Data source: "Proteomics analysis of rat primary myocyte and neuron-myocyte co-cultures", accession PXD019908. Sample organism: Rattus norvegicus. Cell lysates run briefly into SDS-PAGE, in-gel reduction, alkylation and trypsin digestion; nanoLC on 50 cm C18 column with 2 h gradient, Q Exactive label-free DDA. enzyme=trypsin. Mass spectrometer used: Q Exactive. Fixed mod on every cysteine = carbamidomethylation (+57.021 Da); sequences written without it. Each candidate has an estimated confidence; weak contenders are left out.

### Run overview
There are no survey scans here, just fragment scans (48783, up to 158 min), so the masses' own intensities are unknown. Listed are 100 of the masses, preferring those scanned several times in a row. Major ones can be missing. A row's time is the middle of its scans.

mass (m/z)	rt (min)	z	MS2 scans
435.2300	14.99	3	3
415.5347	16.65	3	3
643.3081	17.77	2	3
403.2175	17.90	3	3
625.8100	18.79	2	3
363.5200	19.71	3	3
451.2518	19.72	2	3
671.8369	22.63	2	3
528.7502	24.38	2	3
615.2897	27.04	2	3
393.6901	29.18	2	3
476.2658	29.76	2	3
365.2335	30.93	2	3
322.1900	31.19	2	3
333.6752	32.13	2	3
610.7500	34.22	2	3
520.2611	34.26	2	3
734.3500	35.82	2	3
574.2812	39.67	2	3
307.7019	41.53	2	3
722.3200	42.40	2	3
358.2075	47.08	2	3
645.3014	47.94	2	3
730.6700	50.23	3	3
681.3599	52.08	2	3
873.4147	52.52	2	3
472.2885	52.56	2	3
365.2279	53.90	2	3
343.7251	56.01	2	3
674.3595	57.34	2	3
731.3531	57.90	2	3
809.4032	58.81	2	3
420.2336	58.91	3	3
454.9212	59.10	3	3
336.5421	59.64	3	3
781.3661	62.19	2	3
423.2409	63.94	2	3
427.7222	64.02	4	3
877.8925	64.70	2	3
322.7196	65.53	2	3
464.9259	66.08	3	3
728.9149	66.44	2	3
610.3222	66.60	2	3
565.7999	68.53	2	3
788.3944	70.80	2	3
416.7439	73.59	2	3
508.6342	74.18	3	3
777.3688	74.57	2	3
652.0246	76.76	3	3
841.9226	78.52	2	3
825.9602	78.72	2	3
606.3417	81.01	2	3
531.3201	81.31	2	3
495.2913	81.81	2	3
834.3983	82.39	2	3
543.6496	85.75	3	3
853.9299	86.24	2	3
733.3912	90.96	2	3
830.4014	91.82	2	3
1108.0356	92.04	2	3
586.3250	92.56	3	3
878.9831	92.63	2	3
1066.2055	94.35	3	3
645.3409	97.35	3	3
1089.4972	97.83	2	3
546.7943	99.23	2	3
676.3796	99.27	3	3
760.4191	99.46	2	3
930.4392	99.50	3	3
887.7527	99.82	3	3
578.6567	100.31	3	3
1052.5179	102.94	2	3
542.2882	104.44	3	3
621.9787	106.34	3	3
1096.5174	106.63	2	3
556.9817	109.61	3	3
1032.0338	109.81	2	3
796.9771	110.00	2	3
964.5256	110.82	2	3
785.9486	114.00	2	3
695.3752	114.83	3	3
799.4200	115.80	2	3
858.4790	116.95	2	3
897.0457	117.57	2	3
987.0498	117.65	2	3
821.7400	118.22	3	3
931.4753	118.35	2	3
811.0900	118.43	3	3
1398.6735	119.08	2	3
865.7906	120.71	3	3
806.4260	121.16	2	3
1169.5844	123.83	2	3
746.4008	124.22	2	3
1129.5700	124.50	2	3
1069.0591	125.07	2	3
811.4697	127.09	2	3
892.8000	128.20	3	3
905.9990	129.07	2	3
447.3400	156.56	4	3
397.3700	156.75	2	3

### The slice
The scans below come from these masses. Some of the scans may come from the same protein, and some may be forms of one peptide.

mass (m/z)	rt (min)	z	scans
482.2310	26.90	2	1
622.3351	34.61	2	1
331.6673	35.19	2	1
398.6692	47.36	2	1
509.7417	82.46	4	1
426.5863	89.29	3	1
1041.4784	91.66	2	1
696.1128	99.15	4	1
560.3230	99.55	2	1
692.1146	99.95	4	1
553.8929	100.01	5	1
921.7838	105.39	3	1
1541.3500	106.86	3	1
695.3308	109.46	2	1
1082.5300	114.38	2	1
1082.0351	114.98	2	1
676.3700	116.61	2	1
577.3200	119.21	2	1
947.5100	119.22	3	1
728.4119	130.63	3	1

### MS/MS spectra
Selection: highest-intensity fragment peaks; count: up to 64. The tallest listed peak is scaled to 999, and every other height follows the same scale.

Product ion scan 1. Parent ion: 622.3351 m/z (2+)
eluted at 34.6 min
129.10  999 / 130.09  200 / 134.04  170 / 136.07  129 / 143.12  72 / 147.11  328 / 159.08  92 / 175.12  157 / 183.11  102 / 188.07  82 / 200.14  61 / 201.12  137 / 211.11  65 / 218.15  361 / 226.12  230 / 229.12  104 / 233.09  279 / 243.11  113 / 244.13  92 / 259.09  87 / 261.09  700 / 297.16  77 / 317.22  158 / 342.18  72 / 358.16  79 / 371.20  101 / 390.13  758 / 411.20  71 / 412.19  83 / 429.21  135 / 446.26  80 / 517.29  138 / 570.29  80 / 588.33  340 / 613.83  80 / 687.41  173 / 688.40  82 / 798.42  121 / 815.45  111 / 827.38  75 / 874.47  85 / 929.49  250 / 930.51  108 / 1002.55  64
Explained peaks: [(129.10, "y1-H2O"), (130.09, "y1-NH3"), (147.11, "y1"), (159.08, "a2"), (200.14, "y2-H2O"), (201.12, "y2-NH3"), (218.15, "y2"), (297.16, "b3-H2O"), (317.22, "y3"), (342.18, "int(NQV)"), (411.20, "b4-H2O"), (412.19, "b4-NH3"), (429.21, "b4"), (446.26, "y4"), (517.29, "y5"), (588.33, "y6"), (613.83, "p-NH3++"), (687.41, "y7"), (798.42, "b8"), (815.45, "y8"), (929.49, "y9")]
What it could be:
- ADKNQVAAEVAK	99%

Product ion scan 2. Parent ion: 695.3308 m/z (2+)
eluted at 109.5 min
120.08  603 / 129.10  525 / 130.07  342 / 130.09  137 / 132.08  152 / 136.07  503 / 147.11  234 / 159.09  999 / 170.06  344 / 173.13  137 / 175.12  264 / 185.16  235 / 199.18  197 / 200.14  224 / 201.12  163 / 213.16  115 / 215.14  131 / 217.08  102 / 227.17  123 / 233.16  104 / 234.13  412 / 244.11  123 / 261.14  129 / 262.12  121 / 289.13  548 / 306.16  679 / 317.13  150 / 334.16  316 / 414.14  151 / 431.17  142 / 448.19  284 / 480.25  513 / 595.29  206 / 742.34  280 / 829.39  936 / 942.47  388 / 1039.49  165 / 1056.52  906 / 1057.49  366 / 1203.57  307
Explained peaks: [(120.08, "F immonium"), (159.09, "W immonium"), (173.13, "int(IS-CO)"), (175.12, "y1"), (201.12, "int(IS)"), (217.08, "int(DT)"), (262.12, "int(FN)"), (306.16, "a2"), (334.16, "b2"), (431.17, "b3-NH3"), (448.19, "b3"), (480.25, "y4"), (595.29, "y5"), (742.34, "y6"), (829.39, "y7"), (942.47, "y8"), (1039.49, "y9-NH3"), (1056.52, "y9"), (1203.57, "y10")]
What it could be:
- WFNISFDTFGR	99%

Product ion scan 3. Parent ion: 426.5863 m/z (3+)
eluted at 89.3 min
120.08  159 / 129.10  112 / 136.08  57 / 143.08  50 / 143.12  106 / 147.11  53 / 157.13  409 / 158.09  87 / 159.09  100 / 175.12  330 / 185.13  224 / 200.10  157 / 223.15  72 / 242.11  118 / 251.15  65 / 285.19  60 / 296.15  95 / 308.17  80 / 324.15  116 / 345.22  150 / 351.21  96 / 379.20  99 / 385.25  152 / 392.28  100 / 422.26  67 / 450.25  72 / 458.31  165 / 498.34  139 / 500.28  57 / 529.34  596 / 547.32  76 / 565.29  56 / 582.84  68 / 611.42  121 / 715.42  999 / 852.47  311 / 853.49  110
Explained peaks: [(143.08, "int(AA)"), (157.13, "a2"), (158.09, "y1-NH3"), (159.09, "W immonium"), (175.12, "y1"), (185.13, "b2"), (200.10, "int(AAG)"), (223.15, "int(LH-CO)"), (251.15, "int(LH)"), (296.15, "int(HW-CO)"), (308.17, "int(GLH)"), (324.15, "int(HW)"), (345.22, "y3"), (458.31, "y4"), (529.34, "y5"), (547.32, "y10++"), (582.84, "y11++"), (715.42, "y6"), (852.47, "y7")]
What it could be:
- LAAGLHWALGLR	99%

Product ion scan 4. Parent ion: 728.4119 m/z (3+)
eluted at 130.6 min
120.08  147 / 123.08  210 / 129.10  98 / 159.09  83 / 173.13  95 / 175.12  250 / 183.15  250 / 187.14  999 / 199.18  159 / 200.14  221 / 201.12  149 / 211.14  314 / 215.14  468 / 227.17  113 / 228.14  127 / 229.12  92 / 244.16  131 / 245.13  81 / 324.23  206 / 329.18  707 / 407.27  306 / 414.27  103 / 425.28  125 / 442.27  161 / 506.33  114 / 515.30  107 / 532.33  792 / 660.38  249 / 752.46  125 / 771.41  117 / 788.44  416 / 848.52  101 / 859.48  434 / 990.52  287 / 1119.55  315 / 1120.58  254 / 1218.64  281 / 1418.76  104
Explained peaks: [(120.08, "F immonium"), (173.13, "int(TV-CO)"), (175.12, "y1"), (183.15, "int(IP-CO)"), (187.14, "a2"), (199.18, "int(LL-CO)"), (200.14, "int(IN-CO)"), (201.12, "int(TV)"), (211.14, "int(IP)"), (215.14, "b2"), (227.17, "int(LL)"), (228.14, "int(IN)"), (229.12, "int(VE)"), (245.13, "int(PF)"), (324.23, "int(IPL)"), (329.18, "b3"), (414.27, "a4"), (442.27, "b4"), (515.30, "y4-NH3"), (532.33, "y4"), (660.38, "y5"), (771.41, "y6-NH3"), (788.44, "y6"), (848.52, "b8-H2O"), (859.48, "y7"), (990.52, "y8"), (1119.55, "y9"), (1218.64, "y10"), (1418.76, "y12")]
What it could be:
- TINIPLLTVVEMAQQPFLR	99%

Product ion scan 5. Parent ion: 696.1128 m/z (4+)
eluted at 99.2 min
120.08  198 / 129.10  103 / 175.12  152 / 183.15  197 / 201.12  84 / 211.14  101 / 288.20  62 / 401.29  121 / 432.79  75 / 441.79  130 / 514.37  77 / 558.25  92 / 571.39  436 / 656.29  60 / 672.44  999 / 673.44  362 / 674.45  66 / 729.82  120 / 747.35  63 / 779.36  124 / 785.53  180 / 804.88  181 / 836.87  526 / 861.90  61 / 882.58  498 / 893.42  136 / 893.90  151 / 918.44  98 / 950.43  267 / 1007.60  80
Explained peaks: [(120.08, "F immonium"), (175.12, "y1"), (183.15, "int(PL-CO)"), (211.14, "int(PL)"), (288.20, "y2"), (401.29, "y3"), (432.79, "y8-H2O++"), (441.79, "y8++"), (514.37, "y4"), (558.25, "b14+++"), (571.39, "y5"), (656.29, "b11++"), (672.44, "y6"), (779.36, "b13++"), (785.53, "y7"), (836.87, "b14++"), (882.58, "y8"), (893.42, "b15++"), (950.43, "b16++")]
What it could be:
- GM[+15.9949]RPNKEEHESFVDINPLTGIILR	99%

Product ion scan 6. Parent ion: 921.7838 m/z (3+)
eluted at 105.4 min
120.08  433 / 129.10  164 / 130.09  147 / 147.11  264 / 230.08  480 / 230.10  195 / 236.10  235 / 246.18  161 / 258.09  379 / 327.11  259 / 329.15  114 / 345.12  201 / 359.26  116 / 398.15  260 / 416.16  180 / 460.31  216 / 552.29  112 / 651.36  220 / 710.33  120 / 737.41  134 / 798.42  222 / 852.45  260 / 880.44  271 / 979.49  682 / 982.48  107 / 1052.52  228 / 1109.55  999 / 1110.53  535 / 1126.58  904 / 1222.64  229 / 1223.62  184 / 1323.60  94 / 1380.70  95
Explained peaks: [(120.08, "F immonium"), (129.10, "y1-H2O"), (130.09, "y1-NH3"), (147.11, "y1"), (230.08, "b2"), (246.18, "y2"), (327.11, "int(PCS-H2O)"), (329.15, "b3"), (345.12, "int(PCS)"), (359.26, "y3"), (416.16, "int(PCSA)"), (460.31, "y4"), (552.29, "int(PFHGL)"), (651.36, "int(PFHGLV)"), (710.33, "b6"), (737.41, "y6"), (852.45, "y7"), (880.44, "b8"), (979.49, "b9"), (1052.52, "y9"), (1109.55, "y10"), (1126.58, "b10"), (1222.64, "y11"), (1223.62, "b11"), (1380.70, "y13")]
What it could be:
- DNVPFHGLVFPCSALGAEDNYTLVK	99%

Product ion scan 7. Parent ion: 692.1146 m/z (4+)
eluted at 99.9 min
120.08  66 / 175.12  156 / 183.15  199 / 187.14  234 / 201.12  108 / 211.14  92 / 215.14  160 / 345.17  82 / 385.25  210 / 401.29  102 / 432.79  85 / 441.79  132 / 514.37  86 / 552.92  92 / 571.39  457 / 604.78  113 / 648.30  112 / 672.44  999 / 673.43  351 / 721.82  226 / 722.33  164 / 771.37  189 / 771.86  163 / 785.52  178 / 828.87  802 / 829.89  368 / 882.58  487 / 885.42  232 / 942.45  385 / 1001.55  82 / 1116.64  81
Compared with scan 5, this peptide measures about 15.99 Da lighter. Shared peaks include scan 5's y1, y3, y4, y5, y6, y7, y8 and y8++. Shifted by that mass, divided by the ion's charge: scan 5's b11++ to 648.30, b13++ to 771.37, b14++ to 828.87, b14+++ to 552.92, b15++ to 885.42.
Explained peaks: [(120.08, "F immonium"), (175.12, "y1"), (183.15, "int(PL-CO)"), (187.14, "int(LT-CO)"), (211.14, "int(PL)"), (215.14, "int(LT)"), (345.17, "b3"), (401.29, "y3"), (432.79, "y8-H2O++"), (441.79, "y8++"), (514.37, "y4"), (552.92, "b14+++"), (571.39, "y5"), (604.78, "b10++"), (648.30, "b11++"), (672.44, "y6"), (721.82, "b12++"), (771.37, "b13++"), (785.52, "y7"), (828.87, "b14++"), (882.58, "y8"), (885.42, "b15++"), (942.45, "b8")]
What it could be:
- GMRPNKEEHESFVDINPLTGIILR	99%

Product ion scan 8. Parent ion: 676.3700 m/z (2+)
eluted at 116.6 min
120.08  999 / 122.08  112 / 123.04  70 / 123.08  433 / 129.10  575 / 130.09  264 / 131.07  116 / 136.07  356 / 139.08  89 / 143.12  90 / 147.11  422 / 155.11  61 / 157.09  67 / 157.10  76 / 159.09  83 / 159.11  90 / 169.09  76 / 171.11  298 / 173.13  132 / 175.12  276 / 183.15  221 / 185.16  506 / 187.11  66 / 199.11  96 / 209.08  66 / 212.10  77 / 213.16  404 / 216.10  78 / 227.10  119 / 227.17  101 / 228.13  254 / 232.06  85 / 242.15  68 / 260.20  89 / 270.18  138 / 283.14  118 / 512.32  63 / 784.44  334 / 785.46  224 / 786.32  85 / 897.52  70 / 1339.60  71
Explained peaks: no assignments
What it could be: no confident match

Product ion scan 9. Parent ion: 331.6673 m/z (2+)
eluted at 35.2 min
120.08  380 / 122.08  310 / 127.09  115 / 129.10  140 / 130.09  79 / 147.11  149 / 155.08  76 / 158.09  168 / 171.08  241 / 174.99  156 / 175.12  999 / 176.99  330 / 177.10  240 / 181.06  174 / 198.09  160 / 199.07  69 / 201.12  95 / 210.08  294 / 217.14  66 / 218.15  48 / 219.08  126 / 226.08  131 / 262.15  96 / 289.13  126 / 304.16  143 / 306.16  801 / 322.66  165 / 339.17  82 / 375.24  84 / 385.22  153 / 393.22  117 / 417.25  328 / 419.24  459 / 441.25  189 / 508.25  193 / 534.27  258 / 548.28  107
Explained peaks: no assignments
What it could be: no reliable match

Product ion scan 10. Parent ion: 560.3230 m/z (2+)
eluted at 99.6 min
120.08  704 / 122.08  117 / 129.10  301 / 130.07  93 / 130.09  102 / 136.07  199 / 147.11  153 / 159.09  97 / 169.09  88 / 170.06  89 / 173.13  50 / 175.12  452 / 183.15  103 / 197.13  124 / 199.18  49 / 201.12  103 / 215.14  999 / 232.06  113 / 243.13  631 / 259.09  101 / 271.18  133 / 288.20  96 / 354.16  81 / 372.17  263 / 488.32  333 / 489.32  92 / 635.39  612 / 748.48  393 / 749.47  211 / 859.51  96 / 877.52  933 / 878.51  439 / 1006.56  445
Explained peaks: [(120.08, "F immonium"), (173.13, "int(SI-CO)"), (175.12, "y1"), (201.12, "int(SI)"), (215.14, "a2"), (243.13, "b2"), (259.09, "int(EE)"), (271.18, "y2-NH3"), (288.20, "y2"), (354.16, "b3-H2O"), (372.17, "b3"), (488.32, "y4"), (635.39, "y5"), (748.48, "y6"), (859.51, "y7-H2O"), (877.52, "y7"), (1006.56, "y8")]
What it could be:
- IEELFSIIR	99%

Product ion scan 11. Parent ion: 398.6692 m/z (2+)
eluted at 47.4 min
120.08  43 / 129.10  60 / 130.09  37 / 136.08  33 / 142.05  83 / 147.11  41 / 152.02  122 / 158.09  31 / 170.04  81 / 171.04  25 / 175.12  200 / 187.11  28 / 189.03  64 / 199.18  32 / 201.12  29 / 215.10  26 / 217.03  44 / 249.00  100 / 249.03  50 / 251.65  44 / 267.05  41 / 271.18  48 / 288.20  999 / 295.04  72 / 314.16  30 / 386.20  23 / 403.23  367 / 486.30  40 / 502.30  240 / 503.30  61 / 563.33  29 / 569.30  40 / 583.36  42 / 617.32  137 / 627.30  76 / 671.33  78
Explained peaks: no assignments
What it could be: none found

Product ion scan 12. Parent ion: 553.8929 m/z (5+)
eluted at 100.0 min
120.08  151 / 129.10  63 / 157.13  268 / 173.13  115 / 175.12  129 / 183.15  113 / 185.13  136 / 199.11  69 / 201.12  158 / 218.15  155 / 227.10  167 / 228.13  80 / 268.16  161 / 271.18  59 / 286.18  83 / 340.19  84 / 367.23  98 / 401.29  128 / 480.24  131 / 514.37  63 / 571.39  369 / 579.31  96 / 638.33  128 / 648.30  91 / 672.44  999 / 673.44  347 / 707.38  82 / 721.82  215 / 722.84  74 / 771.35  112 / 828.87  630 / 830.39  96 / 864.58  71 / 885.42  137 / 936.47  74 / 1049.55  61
Same neutral mass as scan 7, in a different charge state and at about the same time. Shared peaks include scan 7's b13++, b14++, b15++, y1, y3, y4, y5 and y6.
Explained peaks: [(120.08, "F immonium"), (175.12, "y1"), (271.18, "y2-NH3"), (401.29, "y3"), (514.37, "y4"), (571.39, "y5"), (648.30, "b11++"), (672.44, "y6"), (721.82, "b12++"), (771.35, "b13++"), (828.87, "b14++"), (864.58, "y8-H2O"), (885.42, "b15++")]
What it could be:
- GMRPNKEEHESFVDINPLTGIILR	90%

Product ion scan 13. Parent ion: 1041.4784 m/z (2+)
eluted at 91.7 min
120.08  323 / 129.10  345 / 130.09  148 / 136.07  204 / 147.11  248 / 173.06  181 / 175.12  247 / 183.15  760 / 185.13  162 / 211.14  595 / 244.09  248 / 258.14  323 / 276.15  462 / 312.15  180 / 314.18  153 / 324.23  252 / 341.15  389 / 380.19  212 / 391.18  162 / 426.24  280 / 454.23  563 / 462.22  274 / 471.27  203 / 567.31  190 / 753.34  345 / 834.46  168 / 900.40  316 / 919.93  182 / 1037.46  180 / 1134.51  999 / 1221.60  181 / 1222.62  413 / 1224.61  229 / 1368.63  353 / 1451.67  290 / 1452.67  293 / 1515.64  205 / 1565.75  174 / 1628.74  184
Explained peaks: [(120.08, "F immonium"), (129.10, "y1-H2O"), (130.09, "y1-NH3"), (136.07, "Y immonium"), (147.11, "y1"), (173.06, "b2"), (183.15, "int(PI-CO)"), (211.14, "int(PI)"), (244.09, "b3"), (258.14, "y2-H2O"), (276.15, "y2"), (324.23, "int(PII)"), (341.15, "b4"), (391.18, "y3"), (426.24, "a5"), (454.23, "b5"), (462.22, "y4"), (567.31, "b6"), (753.34, "y6"), (900.40, "y7"), (919.93, "y15++"), (1037.46, "y8"), (1134.51, "y9"), (1368.63, "y11"), (1515.64, "y12"), (1628.74, "y13")]
What it could be:
- N[+0.9840]GAPIIM[+15.9949]SFPHFYQADEK	98%

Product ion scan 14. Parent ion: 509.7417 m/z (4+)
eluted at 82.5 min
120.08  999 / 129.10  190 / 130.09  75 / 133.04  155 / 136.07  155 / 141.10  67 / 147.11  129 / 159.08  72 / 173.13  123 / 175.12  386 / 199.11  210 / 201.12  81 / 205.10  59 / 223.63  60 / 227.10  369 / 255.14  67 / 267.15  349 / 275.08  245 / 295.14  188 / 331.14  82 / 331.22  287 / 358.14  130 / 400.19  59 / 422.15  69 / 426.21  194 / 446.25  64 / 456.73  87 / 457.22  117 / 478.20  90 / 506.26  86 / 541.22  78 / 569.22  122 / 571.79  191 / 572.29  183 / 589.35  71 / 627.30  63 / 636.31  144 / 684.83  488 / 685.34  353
Explained peaks: [(120.08, "F immonium"), (133.04, "C(cam) immonium"), (175.12, "y1"), (199.11, "int(PE-CO)"), (205.10, "int(FG)"), (223.63, "y3++"), (227.10, "int(PE)"), (267.15, "a2"), (275.08, "int(GGC)"), (295.14, "b2"), (331.22, "y2"), (358.14, "int(PEM)"), (400.19, "y6++"), (422.15, "int(FGGC)"), (446.25, "y3"), (456.73, "y7++"), (506.26, "y8++"), (541.22, "a5"), (569.22, "b5"), (571.79, "y9++"), (627.30, "y10-H2O++"), (636.31, "y10++"), (684.83, "y11++")]
What it could be:
- FFGGCVPEMVLTHDDRR	99%

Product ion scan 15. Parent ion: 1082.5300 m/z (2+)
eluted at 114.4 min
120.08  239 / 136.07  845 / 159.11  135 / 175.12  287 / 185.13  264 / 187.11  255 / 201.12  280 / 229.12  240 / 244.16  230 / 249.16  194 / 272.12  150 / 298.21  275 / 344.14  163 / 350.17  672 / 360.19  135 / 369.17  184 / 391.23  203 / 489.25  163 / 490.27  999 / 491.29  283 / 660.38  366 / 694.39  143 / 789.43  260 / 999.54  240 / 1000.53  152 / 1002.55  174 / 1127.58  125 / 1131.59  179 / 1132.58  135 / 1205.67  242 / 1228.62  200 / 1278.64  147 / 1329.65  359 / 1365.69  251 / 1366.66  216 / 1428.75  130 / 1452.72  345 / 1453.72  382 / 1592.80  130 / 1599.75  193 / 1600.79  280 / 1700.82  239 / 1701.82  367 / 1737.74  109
Explained peaks: [(120.08, "F immonium"), (136.07, "Y immonium"), (159.11, "a2"), (175.12, "y1"), (187.11, "b2"), (201.12, "int(VE-CO)"), (229.12, "int(VE)"), (350.17, "b3"), (490.27, "y4"), (660.38, "y6"), (789.43, "y7"), (1002.55, "y9"), (1131.59, "y10"), (1278.64, "y11"), (1365.69, "y12"), (1452.72, "y13"), (1453.72, "y13 isotope"), (1599.75, "y14"), (1700.82, "y15"), (1701.82, "y15 isotope")]
What it could be:
- SVYITFSSFENVEGLPAFR as its M+1 isotope	70%
- another sequence or form	30%

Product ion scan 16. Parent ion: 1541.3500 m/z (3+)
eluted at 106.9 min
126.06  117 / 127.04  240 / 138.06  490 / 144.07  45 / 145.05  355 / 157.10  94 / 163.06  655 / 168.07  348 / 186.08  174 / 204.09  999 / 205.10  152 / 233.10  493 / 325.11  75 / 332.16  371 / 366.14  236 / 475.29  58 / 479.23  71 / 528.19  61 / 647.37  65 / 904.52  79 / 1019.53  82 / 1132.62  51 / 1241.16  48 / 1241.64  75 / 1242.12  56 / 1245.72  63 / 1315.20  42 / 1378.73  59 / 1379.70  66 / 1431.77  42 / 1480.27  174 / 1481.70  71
Explained peaks: [(138.06, "HexNAc fragment"), (144.07, "HexNAc fragment"), (168.07, "HexNAc-2H2O"), (186.08, "HexNAc-H2O"), (204.09, "HexNAc"), (205.10, "a2"), (233.10, "b2"), (332.16, "b3"), (366.14, "HexHexNAc"), (475.29, "y4"), (479.23, "b4"), (528.19, "Hex2HexNAc"), (647.37, "y6"), (904.52, "y8"), (1019.53, "y9"), (1132.62, "y10"), (1245.72, "y11"), (1378.73, "Y0++"), (1480.27, "Y1++")]
What it could be:
- TMVFPVMYLN[+1864.6342]ESVLIDKETASQLK as its M+1 isotope	90%

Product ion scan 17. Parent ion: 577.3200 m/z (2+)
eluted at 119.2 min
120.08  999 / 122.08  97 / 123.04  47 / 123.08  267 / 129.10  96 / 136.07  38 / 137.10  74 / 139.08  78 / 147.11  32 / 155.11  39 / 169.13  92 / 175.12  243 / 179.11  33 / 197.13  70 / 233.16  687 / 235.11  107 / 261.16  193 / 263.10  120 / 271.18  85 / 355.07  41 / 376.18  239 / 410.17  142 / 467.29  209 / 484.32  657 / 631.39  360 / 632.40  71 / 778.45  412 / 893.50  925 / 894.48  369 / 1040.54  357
Explained peaks: [(120.08, "F immonium"), (169.13, "int(PV-CO)"), (175.12, "y1"), (197.13, "int(PV)"), (233.16, "a2"), (235.11, "int(FD-CO)"), (261.16, "b2"), (263.10, "int(FD)"), (271.18, "y2-NH3"), (376.18, "b3"), (410.17, "int(FDF)"), (467.29, "y4-NH3"), (484.32, "y4"), (631.39, "y5"), (778.45, "y6"), (893.50, "y7"), (1040.54, "y8")]
What it could be:
- IFDFFPVLR	99%

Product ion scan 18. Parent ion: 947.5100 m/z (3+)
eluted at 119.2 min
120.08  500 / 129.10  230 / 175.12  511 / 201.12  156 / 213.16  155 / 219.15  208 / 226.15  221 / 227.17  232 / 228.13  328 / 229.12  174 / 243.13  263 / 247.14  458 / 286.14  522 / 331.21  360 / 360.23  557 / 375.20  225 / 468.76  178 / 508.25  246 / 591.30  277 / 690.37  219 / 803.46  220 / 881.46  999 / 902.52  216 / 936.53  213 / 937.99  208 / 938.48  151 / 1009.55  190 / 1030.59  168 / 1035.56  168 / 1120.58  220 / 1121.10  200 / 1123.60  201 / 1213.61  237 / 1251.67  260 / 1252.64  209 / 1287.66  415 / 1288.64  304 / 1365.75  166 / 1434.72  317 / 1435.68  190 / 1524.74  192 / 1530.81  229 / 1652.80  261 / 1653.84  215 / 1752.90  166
Explained peaks: [(129.10, "y1-H2O"), (468.76, "b10++"), (591.30, "y5"), (690.37, "y6"), (803.46, "y7"), (902.52, "y8"), (936.53, "b10"), (1009.55, "b21-H2O++"), (1030.59, "y9"), (1035.56, "b11"), (1287.66, "b26-NH3++"), (1365.75, "b15"), (1530.81, "y14")]
What it could be:
- GSPKPAVVEAVTTAGSQDIQVLVDEVTK as its M+2 isotope	90%

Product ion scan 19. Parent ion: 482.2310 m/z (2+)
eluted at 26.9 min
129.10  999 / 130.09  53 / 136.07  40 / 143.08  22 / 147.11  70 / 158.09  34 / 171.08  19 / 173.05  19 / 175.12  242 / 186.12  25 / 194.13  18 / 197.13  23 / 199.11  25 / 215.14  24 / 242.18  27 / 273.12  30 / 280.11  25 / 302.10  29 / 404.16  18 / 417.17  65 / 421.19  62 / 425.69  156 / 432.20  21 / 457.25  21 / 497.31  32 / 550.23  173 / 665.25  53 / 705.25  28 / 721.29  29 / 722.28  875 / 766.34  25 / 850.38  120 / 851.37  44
Explained peaks: [(158.09, "y1-NH3"), (173.05, "int(GD)"), (175.12, "y1"), (186.12, "int(KG)"), (199.11, "b4-NH3++"), (242.18, "b2"), (273.12, "y2-NH3"), (302.10, "int(GDE)"), (404.16, "y3-NH3"), (417.17, "y7-NH3++"), (421.19, "y3"), (425.69, "y7++"), (550.23, "y4"), (665.25, "y5"), (705.25, "y6-NH3"), (722.28, "y6"), (850.38, "y7")]
What it could be:
- IKGDEMDR	99%

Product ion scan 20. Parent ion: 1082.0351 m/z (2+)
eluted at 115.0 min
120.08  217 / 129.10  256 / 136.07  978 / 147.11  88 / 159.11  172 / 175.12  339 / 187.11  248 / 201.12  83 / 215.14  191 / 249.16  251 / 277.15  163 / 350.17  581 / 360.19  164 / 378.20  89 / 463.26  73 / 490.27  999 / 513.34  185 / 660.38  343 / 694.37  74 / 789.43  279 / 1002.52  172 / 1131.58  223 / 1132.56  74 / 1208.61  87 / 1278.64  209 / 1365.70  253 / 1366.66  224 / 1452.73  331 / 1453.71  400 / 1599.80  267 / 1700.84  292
Explained peaks: [(120.08, "F immonium"), (136.07, "Y immonium"), (159.11, "a2"), (175.12, "y1"), (187.11, "b2"), (215.14, "int(IT)"), (249.16, "int(YI-CO)"), (277.15, "int(YI)"), (350.17, "b3"), (463.26, "b4"), (490.27, "y4"), (660.38, "y6"), (789.43, "y7"), (1131.58, "y10"), (1278.64, "y11"), (1365.70, "y12"), (1452.73, "y13"), (1599.80, "y14"), (1700.84, "y15")]
What it could be:
- SVYITFSSFENVEGLPAFR	99%

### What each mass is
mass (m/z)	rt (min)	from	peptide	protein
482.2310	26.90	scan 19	IKGDEMDR	Mars1
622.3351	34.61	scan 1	ADKNQVAAEVAK	Mars1
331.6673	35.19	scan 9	no label	-
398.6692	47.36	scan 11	no label	-
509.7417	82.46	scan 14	FFGGCVPEMVLTHDDRR	Mars1
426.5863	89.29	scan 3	LAAGLHWALGLR	Dpy19l1
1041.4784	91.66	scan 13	N[+0.9840]GAPIIM[+15.9949]SFPHFYQADEK	Scarb2
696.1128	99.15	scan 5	GM[+15.9949]RPNKEEHESFVDINPLTGIILR	Scarb2
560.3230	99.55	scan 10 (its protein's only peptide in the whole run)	IEELFSIIR	Anapc2 (rests on one peptide)
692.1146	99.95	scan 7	GMRPNKEEHESFVDINPLTGIILR	Scarb2
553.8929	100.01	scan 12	GMRPNKEEHESFVDINPLTGIILR	Scarb2
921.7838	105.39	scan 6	DNVPFHGLVFPCSALGAEDNYTLVK	Mars1
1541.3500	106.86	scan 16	TMVFPVMYLN[+1864.6342]ESVLIDKETASQLK as its M+1 isotope	Scarb2
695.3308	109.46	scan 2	WFNISFDTFGR	Mars1
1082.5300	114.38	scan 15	SVYITFSSFENVEGLPAFR as its M+1 isotope (uncertain)	Scarb2, if the peptide is right
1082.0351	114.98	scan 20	SVYITFSSFENVEGLPAFR	Scarb2
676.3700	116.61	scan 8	no label	-
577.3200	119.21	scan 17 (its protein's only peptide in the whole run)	IFDFFPVLR	Slc26a2 (rests on one peptide)
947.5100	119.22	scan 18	GSPKPAVVEAVTTAGSQDIQVLVDEVTK as its M+2 isotope	Mars1
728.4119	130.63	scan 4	TINIPLLTVVEMAQQPFLR	Scarb2

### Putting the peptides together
- Scans 1, 2, 6, 14, 18 and 19: 6 peptides of Methionine--tRNA ligase, cytoplasmic (Mars1, D3Z941). These scans cover residues 348-358, 557-581, 666-682, 730-737, 826-853 and 866-877 of its 979 residues.
- Scans 4, 5, 7, 12, 13, 16 and 20: 5 peptides of Lysosome membrane protein 2 (Scarb2, P27615). These scans cover residues 135-153, 276-294, 331-348, 355-378 and 403-426 of its 478 residues. Scan 15 may belong here too.